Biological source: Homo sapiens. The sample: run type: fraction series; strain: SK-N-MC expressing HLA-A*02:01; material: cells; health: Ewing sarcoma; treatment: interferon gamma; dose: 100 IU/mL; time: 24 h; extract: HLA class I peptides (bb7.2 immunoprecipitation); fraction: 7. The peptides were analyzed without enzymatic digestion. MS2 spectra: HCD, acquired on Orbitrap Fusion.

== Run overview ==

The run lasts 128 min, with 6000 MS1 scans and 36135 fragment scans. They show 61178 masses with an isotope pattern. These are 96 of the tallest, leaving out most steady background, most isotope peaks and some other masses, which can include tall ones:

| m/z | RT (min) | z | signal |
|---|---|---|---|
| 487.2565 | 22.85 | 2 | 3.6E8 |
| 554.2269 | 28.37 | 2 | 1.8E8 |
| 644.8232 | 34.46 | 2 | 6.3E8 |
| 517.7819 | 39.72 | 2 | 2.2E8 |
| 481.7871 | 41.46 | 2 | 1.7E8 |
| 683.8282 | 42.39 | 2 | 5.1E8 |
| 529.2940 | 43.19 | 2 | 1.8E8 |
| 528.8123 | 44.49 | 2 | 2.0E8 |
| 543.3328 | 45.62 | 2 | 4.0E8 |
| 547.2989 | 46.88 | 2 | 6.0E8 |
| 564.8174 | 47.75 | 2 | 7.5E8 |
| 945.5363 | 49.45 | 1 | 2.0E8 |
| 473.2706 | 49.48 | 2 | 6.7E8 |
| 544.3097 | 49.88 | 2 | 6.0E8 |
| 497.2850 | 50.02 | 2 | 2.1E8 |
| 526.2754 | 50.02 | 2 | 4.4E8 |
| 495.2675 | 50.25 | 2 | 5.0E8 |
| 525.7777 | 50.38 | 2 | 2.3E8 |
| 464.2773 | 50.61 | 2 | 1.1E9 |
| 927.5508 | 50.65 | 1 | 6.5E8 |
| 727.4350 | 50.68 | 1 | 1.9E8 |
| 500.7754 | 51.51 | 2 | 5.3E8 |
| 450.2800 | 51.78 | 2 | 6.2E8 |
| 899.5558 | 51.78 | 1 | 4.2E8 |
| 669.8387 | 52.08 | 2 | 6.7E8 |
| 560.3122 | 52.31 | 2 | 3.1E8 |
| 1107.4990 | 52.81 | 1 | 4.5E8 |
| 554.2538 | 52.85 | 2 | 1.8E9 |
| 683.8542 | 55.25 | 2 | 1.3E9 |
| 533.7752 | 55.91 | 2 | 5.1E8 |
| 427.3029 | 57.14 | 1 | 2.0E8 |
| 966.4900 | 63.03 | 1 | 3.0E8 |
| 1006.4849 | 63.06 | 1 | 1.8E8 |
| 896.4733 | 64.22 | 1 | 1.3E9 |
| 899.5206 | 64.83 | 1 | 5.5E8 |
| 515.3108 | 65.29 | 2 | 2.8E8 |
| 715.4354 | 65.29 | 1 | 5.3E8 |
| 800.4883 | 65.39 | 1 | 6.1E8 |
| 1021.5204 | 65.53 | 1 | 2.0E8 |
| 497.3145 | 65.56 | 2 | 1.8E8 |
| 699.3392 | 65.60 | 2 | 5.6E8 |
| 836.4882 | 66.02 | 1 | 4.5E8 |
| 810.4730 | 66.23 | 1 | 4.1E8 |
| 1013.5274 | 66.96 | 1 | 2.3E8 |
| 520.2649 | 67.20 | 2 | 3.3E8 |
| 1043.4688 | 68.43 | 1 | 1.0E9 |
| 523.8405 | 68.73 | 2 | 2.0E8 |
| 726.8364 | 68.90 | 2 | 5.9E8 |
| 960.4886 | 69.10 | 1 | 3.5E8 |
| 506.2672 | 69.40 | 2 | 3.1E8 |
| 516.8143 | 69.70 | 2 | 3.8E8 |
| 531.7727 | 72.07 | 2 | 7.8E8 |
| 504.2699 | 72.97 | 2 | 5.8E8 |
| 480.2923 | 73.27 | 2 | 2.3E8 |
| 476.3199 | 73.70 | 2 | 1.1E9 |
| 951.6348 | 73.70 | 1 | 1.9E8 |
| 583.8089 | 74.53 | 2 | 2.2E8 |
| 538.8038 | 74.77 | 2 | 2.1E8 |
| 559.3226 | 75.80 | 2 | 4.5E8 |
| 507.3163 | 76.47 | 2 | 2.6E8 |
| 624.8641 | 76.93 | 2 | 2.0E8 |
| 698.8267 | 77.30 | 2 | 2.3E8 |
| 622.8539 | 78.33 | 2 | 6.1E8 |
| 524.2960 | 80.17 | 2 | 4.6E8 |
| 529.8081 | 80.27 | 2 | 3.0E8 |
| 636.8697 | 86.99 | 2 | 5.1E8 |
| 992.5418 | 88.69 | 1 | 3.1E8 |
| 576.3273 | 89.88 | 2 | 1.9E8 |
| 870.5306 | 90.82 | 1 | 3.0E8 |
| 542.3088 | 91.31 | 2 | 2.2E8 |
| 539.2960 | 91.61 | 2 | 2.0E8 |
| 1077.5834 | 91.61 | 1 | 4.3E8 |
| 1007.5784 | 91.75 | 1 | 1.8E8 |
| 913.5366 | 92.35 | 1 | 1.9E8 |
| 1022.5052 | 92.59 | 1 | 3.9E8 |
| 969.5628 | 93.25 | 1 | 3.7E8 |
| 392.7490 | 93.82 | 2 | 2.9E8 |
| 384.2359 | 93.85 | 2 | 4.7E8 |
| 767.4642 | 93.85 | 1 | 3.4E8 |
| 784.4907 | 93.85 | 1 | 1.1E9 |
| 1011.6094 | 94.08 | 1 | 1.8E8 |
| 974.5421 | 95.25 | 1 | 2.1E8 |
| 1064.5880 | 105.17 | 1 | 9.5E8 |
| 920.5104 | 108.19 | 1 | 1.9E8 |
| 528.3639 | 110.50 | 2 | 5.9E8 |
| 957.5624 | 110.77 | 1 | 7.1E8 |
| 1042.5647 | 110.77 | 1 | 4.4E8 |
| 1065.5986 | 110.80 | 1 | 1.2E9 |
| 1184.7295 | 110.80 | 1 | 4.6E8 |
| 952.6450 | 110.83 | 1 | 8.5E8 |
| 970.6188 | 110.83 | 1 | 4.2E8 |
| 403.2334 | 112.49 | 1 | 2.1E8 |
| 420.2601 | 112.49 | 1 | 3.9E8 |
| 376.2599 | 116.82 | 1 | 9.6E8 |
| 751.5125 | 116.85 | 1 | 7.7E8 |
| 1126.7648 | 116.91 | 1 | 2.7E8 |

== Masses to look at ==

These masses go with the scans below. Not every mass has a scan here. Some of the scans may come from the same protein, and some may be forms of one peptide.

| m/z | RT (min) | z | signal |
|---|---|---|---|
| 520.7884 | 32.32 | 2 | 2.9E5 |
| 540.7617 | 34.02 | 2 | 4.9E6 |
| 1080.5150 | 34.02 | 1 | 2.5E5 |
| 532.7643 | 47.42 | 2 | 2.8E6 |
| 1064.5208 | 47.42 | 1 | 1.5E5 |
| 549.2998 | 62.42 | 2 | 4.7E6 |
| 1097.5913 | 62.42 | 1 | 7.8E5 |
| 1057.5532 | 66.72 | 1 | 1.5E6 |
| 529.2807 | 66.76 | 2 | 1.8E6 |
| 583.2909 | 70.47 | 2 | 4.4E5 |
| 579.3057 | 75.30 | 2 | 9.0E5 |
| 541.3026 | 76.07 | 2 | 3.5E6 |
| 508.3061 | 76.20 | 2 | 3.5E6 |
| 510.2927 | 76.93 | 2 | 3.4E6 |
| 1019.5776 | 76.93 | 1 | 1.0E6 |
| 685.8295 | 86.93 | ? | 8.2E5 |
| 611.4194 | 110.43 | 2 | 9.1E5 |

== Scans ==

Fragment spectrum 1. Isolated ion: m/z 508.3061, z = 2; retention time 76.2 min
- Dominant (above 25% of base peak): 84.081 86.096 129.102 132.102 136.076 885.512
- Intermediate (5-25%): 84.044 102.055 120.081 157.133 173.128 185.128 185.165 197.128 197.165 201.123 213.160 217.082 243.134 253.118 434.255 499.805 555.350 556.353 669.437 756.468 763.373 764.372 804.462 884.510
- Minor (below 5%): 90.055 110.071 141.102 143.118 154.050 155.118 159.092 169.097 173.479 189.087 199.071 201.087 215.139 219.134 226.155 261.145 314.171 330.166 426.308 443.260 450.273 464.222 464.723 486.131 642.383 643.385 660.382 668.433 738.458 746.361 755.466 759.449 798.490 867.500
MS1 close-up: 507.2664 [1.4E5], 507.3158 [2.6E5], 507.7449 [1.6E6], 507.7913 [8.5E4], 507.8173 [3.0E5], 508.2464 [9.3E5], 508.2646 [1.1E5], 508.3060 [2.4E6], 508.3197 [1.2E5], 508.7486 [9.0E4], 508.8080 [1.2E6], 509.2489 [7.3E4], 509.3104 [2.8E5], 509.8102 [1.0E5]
Match: KIALELSEL
Confidence: 0.99
Competing matches: n/a
What each peak is: 86.096: imm. L/I, 84.081: imm. K-NH3, 132.102: y1, 243.134: y2-H2O, 102.055: imm. E, 84.044: imm. E-H2O, 884.510: b8, 555.350: b5, 668.433: b6, 261.145: y2, 755.466: b7, 330.166: y3-H2O, 426.308: b4, 314.171: int ALE

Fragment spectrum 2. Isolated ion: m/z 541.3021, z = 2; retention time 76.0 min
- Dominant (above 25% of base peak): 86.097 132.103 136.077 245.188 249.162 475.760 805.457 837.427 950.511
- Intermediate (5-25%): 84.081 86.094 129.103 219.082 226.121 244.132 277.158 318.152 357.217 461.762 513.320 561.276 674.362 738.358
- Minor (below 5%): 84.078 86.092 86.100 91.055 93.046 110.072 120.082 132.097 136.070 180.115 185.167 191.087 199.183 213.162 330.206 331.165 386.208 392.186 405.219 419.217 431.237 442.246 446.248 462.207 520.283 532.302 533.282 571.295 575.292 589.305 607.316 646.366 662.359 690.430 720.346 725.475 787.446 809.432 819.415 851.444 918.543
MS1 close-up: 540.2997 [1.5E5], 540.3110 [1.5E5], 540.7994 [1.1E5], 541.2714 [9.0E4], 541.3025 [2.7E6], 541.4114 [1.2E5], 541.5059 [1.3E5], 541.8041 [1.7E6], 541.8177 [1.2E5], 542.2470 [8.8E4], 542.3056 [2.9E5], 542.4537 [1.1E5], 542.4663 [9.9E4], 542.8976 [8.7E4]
Match: YLDKSMVLL
Confidence: 0.99
Competing matches: n/a
What each peak is: 86.097: imm. L/I, 837.427: b7, 136.077: imm. Y, 950.511: b8, 132.103: y1, 245.188: y2, 805.457: y7, 249.162: a2, 475.760: b8++, 84.081: imm. K-NH3, 277.158: b2, 738.358: b6, 244.132: int DK, 219.082: int SM, 357.217: int LDK, 318.152: int SMV, 720.346: b6-H2O, 419.217: b7++, 607.316: b5, 532.302: p-H2O++, 392.186: b3, 918.543: y8, 809.432: a7, 520.283: b4, 819.415: b7-H2O, 787.446: y7-H2O, 589.305: b5-H2O, 446.248: int KSMV, 462.207: int DKSM, 690.430: y6, 191.087: int SM-CO, 213.162: int VL, 431.237: int SMVL, 331.165: int DKS, 185.167: int VL-CO

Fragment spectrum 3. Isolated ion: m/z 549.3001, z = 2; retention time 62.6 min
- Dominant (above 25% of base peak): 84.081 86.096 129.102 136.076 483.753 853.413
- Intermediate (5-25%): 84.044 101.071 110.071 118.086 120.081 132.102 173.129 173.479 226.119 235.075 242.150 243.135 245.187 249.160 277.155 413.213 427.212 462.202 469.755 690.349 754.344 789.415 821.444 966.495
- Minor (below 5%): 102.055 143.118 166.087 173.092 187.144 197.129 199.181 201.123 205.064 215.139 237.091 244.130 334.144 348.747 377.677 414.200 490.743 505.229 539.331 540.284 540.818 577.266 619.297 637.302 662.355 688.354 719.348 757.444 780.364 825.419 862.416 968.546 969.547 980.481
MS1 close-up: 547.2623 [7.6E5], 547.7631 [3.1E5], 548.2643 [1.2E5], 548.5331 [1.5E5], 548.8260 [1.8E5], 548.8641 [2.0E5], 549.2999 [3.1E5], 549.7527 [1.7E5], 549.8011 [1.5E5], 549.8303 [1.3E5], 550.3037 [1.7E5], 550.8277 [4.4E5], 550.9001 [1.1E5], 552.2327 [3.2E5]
Relative to scan 2, this peptide measures about 16.00 Da heavier. Shared peaks include scan 2's b2, y1 and y2. Shifted by that mass, divided by the ion's charge: that scan's b6 to 754.344, b7 to 853.413, b7++ to 427.212, b8 to 966.495, b8++ to 483.753.
Match: YLDKSM[Oxidation]VLL
Confidence: 0.95
Competing matches: n/a
What each peak is: 86.096: imm. L/I, 136.076: imm. Y, 853.413: b7, 84.081: imm. K-NH3, 483.753: b8++, 249.160: a2, 821.444: y7, 132.102: y1, 966.495: b8, 245.187: y2, 754.344: b6, 277.155: b2, 427.212: b7++, 789.415: b7-CH4SO, 690.349: b6-CH4SO, 235.075: int SM[Oxidation], 334.144: int SM[Oxidation]V, 377.677: b6++, 825.419: a7, 244.130: int DK, 757.444: y7-CH4SO

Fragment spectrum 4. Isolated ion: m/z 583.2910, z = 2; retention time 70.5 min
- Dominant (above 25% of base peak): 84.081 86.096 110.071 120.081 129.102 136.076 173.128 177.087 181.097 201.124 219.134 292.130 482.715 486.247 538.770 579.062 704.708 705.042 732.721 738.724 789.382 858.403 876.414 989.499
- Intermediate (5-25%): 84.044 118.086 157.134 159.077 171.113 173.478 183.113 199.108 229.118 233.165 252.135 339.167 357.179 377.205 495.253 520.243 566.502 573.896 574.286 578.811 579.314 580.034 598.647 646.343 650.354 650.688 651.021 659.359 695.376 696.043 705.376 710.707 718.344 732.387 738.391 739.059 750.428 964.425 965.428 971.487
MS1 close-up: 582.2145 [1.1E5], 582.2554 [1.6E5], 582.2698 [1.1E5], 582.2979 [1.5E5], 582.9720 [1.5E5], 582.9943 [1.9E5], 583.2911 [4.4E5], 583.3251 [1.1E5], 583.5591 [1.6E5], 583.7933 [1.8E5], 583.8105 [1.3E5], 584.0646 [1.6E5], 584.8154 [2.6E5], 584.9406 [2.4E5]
Match: YQLDPTASISA
Confidence: 0.99
Competing matches: n/a
What each peak is: 136.076: imm. Y, 86.096: imm. L/I, 177.087: y2, 989.499: b9, 876.414: b8, 858.403: b8-H2O, 789.382: b7, 292.130: b2, 520.243: b4, 84.044: imm. Q-NH3, 646.343: y7, 971.487: b9-H2O, 574.286: p-H2O++, 159.077: y2-H2O, 718.344: b6, 377.205: y4, 357.179: int QLD

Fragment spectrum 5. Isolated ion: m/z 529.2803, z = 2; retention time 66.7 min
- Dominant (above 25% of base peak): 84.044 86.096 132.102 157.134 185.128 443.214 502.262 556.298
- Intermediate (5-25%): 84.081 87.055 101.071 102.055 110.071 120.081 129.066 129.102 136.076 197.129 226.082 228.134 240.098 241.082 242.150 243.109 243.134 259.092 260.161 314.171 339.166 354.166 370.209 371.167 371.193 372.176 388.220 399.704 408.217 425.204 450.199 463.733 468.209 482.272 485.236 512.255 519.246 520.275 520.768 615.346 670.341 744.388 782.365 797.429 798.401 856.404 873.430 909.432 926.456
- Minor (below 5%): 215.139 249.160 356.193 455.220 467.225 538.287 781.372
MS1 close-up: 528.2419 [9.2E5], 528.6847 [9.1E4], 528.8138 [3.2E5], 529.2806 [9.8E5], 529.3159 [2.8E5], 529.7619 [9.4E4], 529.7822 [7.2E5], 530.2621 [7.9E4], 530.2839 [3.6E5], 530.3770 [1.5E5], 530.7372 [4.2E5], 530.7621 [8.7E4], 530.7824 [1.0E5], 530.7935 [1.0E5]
Match: ALEELNQQL
Confidence: 0.99
Competing matches: n/a
What each peak is: 86.096: imm. L/I, 157.134: a2, 556.298: b5, 185.128: b2, 502.262: y4, 84.044: imm. E-H2O, 132.102: y1, 443.214: b4, 243.134: y2-NH3, 926.456: b8, 101.071: imm. Q, 242.150: y2-H2O, 485.236: y4-NH3, 260.161: y2, 314.171: b3, 259.092: int EE, 798.401: b7, 670.341: b6, 520.768: p-NH3++, 243.109: int NQ, 354.166: int LEE-H2O, 372.176: int LEE, 873.430: y7, 371.167: int NQQ, 371.193: y3-NH3, 615.346: y5, 909.432: b8-NH3, 388.220: y3, 102.055: imm. E, 520.275: p-H2O++, 370.209: y3-H2O, 744.388: y6, 87.055: imm. N, 856.404: y7-NH3, 228.134: int LN, 241.082: int EE-H2O, 425.204: b4-H2O, 356.193: int LNQ, 781.372: b7-NH3, 538.287: b5-H2O

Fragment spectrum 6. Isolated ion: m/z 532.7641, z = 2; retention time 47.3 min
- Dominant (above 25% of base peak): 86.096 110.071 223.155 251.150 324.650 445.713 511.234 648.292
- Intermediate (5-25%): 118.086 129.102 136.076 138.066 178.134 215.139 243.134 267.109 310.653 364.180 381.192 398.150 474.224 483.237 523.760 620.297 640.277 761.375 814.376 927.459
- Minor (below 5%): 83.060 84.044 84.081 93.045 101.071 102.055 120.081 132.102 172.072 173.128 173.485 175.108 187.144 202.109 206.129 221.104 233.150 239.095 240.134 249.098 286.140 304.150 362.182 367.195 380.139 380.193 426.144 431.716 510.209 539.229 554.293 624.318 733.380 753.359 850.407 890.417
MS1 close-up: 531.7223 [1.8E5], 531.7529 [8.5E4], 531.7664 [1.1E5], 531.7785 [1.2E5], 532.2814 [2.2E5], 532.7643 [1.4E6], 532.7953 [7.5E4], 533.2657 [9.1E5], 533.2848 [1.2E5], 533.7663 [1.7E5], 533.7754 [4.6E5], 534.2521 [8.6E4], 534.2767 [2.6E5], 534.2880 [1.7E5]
Match: HIMEHLEGV
Confidence: 0.99
Competing matches: n/a
What each peak is: 110.071: imm. H, 86.096: imm. L/I, 223.155: a2, 648.292: b5, 445.713: b7++, 324.650: b5++, 511.234: b4, 251.150: b2, 398.150: int MEH, 381.192: b6++, 474.224: b8++, 814.376: y7, 118.086: y1, 364.180: b3-H2O, 620.297: a5, 761.375: b6, 215.139: int LE-CO, 483.237: a4, 523.760: p-H2O++, 267.109: int EH, 243.134: int LE, 927.459: y8, 175.108: y2, 286.140: y3-H2O, 102.055: imm. E, 554.293: y5, 733.380: a6, 380.193: int EHL, 84.044: imm. E-H2O, 380.139: int MEH-H2O, 249.098: int EH-H2O, 362.182: int EHL-H2O, 304.150: y3, 890.417: b7

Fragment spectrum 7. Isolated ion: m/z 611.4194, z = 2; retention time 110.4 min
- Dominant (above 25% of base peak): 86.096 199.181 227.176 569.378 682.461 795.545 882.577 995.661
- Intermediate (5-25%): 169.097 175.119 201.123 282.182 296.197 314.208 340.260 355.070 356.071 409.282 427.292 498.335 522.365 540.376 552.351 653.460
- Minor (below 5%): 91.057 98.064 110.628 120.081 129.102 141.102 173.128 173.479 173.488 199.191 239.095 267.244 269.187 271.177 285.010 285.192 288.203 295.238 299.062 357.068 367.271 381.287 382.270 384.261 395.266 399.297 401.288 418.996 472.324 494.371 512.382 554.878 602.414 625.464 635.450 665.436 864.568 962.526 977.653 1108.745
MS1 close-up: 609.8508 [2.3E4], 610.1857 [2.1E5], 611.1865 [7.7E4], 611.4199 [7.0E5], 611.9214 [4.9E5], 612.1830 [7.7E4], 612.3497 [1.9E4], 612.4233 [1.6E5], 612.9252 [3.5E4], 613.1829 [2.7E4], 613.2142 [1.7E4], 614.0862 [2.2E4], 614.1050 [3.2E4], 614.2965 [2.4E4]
Match: LLLSLLPALLR
Confidence: 0.99
Competing matches: n/a
What each peak is: 569.378: y5, 882.577: y8, 995.661: y9, 682.461: y6, 227.176: b2, 199.181: a2, 86.096: imm. L/I, 795.545: y7, 653.460: b6, 540.376: b5, 296.197: int LLS-H2O, 282.182: int LPA, 427.292: b4, 409.282: b4-H2O, 340.260: b3, 314.208: int LLS, 169.097: int PA, 498.335: y9++, 522.365: b5-H2O, 175.119: y1, 201.123: int LS, 552.351: y5-NH3, 602.414: p-H2O++, 173.128: int LS-CO, 635.450: b6-H2O, 512.382: a5, 399.297: a4, 395.266: int LLPA, 271.177: y2-NH3, 288.203: y2, 384.261: y3-NH3, 1108.745: y10, 472.324: y4, 665.436: y6-NH3, 285.192: y5++, 141.102: int PA-CO, 554.878: y10++, 977.653: y9-H2O, 864.568: y8-H2O, 625.464: a6, 401.288: y3

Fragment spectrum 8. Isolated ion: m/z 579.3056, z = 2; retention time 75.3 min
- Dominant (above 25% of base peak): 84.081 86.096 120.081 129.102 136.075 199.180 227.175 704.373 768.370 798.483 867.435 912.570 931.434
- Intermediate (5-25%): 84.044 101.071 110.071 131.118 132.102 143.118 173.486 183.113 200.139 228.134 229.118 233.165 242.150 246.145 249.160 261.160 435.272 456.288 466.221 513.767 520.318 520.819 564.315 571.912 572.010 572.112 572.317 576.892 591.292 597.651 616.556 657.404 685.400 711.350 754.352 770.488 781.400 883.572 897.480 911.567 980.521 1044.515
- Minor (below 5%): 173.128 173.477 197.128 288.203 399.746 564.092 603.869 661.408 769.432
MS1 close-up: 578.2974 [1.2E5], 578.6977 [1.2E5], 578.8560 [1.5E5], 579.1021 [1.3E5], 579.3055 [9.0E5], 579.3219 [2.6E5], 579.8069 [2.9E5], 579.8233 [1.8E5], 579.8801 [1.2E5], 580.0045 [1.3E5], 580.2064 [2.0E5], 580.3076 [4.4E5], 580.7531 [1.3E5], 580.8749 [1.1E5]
Match: ILYGM[Oxidation]EFRL
Confidence: 0.99
Competing matches: n/a
What each peak is: 86.096: imm. L/I, 931.434: y7, 867.435: y7-CH4SO, 199.180: a2, 136.075: imm. Y, 120.081: imm. F, 768.370: y6, 227.175: b2, 704.373: y6-CH4SO, 466.221: y7++, 132.102: y1, 435.272: y3, 1044.515: y8, 84.044: imm. E-H2O, 711.350: y5, 980.521: y8-CH4SO, 564.315: y4, 288.203: y2

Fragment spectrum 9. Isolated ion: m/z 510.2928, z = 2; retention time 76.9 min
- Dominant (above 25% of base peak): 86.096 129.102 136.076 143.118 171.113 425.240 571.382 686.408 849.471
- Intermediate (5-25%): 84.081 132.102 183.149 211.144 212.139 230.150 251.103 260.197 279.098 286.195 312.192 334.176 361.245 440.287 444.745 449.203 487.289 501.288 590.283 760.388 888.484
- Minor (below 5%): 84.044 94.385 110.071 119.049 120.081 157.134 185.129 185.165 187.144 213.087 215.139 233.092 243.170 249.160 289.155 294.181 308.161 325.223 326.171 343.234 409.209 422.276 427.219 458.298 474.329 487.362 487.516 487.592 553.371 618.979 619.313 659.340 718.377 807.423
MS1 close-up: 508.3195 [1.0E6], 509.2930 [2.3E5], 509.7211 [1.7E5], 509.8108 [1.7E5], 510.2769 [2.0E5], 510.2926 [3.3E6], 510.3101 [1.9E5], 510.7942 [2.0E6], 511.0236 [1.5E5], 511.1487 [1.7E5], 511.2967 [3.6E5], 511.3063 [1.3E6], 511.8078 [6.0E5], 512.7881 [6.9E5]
Match: GLYDPLTKL
Confidence: 0.99
Competing matches: n/a
What each peak is: 143.118: a2, 136.076: imm. Y, 849.471: y7, 571.382: y5, 86.096: imm. L/I, 686.408: y6, 171.113: b2, 425.240: y7++, 260.197: y2, 230.150: int TK, 361.245: y3, 84.081: imm. K-NH3, 279.098: int YD, 334.176: b3, 183.149: int PL-CO, 312.192: int PLT, 132.102: y1, 211.144: int PL, 760.388: b7, 449.203: b4, 440.287: int PLTK, 286.195: y5++, 888.484: b8, 501.288: p-H2O++, 251.103: int YD-CO, 444.745: b8++, 212.139: int TK-H2O, 553.371: y5-H2O, 427.219: int DPLT, 294.181: int PLT-H2O, 326.171: int DPL, 474.329: y4, 659.340: b6, 187.144: int LT-CO, 215.139: int LT, 343.234: y3-H2O, 213.087: int DP, 243.170: y2-NH3

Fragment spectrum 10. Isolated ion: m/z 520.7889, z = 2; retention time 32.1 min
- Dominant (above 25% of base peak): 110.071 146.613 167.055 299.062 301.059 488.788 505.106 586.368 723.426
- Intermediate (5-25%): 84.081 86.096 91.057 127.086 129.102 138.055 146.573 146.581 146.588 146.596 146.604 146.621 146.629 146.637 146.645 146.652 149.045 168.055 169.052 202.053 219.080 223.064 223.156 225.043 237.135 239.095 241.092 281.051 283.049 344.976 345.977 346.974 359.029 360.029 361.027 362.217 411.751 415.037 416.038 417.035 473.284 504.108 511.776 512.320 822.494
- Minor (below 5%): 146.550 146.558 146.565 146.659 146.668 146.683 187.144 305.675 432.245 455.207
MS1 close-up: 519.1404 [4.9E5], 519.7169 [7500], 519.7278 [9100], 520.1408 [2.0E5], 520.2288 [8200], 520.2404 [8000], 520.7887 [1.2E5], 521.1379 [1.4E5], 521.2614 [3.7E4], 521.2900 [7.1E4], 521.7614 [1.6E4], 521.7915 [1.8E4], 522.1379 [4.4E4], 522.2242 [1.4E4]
Match: AM[Oxidation]VHINRAL
Confidence: 0.99
Competing matches: n/a
What each peak is: 586.368: y5, 723.426: y6, 488.788: p-CH4SO++, 110.071: imm. H, 473.284: y4, 362.217: y6++, 822.494: y7, 219.080: b2, 86.096: imm. L/I, 411.751: y7++, 455.207: b4

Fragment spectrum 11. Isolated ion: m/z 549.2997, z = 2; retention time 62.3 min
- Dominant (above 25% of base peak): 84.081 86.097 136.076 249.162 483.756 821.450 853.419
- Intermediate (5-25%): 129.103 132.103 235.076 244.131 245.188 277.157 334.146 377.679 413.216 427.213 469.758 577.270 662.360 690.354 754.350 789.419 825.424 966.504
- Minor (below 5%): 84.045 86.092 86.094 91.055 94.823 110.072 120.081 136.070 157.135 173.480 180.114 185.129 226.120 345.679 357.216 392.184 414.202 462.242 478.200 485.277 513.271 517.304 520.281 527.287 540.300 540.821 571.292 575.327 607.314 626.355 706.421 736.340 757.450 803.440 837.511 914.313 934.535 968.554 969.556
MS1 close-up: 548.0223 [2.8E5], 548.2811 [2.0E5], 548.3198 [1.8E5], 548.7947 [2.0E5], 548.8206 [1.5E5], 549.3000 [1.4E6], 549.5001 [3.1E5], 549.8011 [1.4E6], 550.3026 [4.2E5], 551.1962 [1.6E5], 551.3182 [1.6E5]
Same precursor as scan 3 and at about the same time. Shared peaks include that scan's b6++, b7, b7++, b8, b8++, y1, y2 and y7.
Match: YLDKSM[Oxidation]VLL
Confidence: 0.99
Competing matches: n/a
What each peak is: 86.097: imm. L/I, 136.076: imm. Y, 853.419: b7, 483.756: b8++, 249.162: a2, 821.450: y7, 84.081: imm. K-NH3, 132.103: y1, 754.350: b6, 245.188: y2, 277.157: b2, 966.504: b8, 427.213: b7++, 690.354: b6-CH4SO, 235.076: int SM[Oxidation], 789.419: b7-CH4SO, 825.424: a7, 334.146: int SM[Oxidation]V, 377.679: b6++, 244.131: int DK, 540.300: p-H2O++, 934.535: y8, 392.184: b3, 607.314: b5, 517.304: p-CH4SO++, 803.440: y7-H2O, 757.450: y7-CH4SO, 736.340: b6-H2O, 478.200: int DKSM[Oxidation], 520.281: b4, 357.216: int LDK, 462.242: int KSM[Oxidation]V, 706.421: y6

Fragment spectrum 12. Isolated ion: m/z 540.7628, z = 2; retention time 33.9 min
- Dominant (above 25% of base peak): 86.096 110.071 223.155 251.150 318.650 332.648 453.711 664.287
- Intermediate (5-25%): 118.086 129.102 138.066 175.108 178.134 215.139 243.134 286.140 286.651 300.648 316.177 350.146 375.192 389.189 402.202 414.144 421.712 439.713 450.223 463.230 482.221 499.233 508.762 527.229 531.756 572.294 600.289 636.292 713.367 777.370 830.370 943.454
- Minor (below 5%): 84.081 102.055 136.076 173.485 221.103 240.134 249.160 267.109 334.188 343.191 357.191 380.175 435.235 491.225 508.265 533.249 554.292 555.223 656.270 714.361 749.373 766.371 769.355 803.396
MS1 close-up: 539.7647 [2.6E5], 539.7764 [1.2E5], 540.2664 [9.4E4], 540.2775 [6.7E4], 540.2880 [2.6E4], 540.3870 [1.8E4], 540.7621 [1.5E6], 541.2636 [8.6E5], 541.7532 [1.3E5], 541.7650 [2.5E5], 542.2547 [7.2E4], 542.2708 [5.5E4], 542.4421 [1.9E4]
Relative to scan 6, the neutral mass is about 16.00 Da heavier. The peaks in common include scan 6's b2, y1, y2 and y5. Shifted by that mass, divided by the ion's charge: that scan's b4 to 527.229, b5 to 664.287, b5++ to 332.648, b6 to 777.370, b6++ to 389.189.
Match: HIM[Oxidation]EHLEGV
Confidence: 0.99
Competing matches: n/a
What each peak is: 110.071: imm. H, 86.096: imm. L/I, 223.155: a2, 453.711: b7++, 664.287: b5, 332.648: b5++, 251.150: b2, 527.229: b4, 482.221: b8++, 508.762: p-CH4SO++, 600.289: b5-CH4SO, 389.189: b6++, 636.292: a5, 463.230: y8-H2O++, 118.086: y1, 531.756: p-H2O++, 777.370: b6, 175.108: y2, 243.134: int LE, 499.233: a4, 414.144: int M[Oxidation]EH, 286.140: y3-H2O, 830.370: y7, 215.139: int LE-CO, 943.454: y8, 766.371: y7-CH4SO, 102.055: imm. E, 749.373: a6, 267.109: int EH, 380.175: b3-H2O, 334.188: b3-CH4SO, 554.292: y5

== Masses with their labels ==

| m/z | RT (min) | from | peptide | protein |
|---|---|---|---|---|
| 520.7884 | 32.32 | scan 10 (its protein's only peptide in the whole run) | AM[Oxidation]VHINRAL | RTN3 (rests on one peptide) |
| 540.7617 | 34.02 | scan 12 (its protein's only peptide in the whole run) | HIM[Oxidation]EHLEGV | MCFD2 (rests on one peptide) |
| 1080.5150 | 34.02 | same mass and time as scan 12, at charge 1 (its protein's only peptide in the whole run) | HIM[Oxidation]EHLEGV | MCFD2 (rests on one peptide) |
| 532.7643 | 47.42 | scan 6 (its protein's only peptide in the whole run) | HIMEHLEGV | MCFD2 (rests on one peptide) |
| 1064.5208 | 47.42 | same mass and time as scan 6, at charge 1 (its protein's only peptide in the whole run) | HIMEHLEGV | MCFD2 (rests on one peptide) |
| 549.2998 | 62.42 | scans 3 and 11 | YLDKSM[Oxidation]VLL | TENM2 |
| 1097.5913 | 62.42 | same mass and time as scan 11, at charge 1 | YLDKSM[Oxidation]VLL | TENM2 |
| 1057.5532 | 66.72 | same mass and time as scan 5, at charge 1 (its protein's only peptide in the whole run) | ALEELNQQL | CCDC34 (rests on one peptide) |
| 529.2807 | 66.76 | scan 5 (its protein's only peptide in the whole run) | ALEELNQQL | CCDC34 (rests on one peptide) |
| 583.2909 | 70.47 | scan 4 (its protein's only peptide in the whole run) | YQLDPTASISA | VDAC2 (rests on one peptide) |
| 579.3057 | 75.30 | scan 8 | ILYGM[Oxidation]EFRL | PLCG1 |
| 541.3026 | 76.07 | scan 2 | YLDKSMVLL | TENM2 |
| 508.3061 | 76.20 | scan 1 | KIALELSEL | PLCG1 |
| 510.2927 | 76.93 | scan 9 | GLYDPLTKL | TENM2 (or a close relative) |
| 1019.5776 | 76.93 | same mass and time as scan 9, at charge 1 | GLYDPLTKL | TENM2 (or a close relative) |
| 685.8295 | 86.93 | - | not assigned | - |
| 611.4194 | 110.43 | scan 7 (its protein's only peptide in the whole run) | LLLSLLPALLR | LY6E (rests on one peptide) |

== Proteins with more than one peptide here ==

- Scans 1 and 8: 2 peptides of 1-phosphatidylinositol 4,5-bisphosphate phosphodiesterase gamma-1 (PLCG1, P19174). These scans cover residues 109-117 and 948-956 of its 1290 residues.
- Scans 2, 3, 9 and 11: 2 peptides of Teneurin-2 (TENM2, Q9NT68). These scans cover residues 1936-1944 and 2414-2422 of its 2774 residues. 1 of the peptides could also come from a close relative.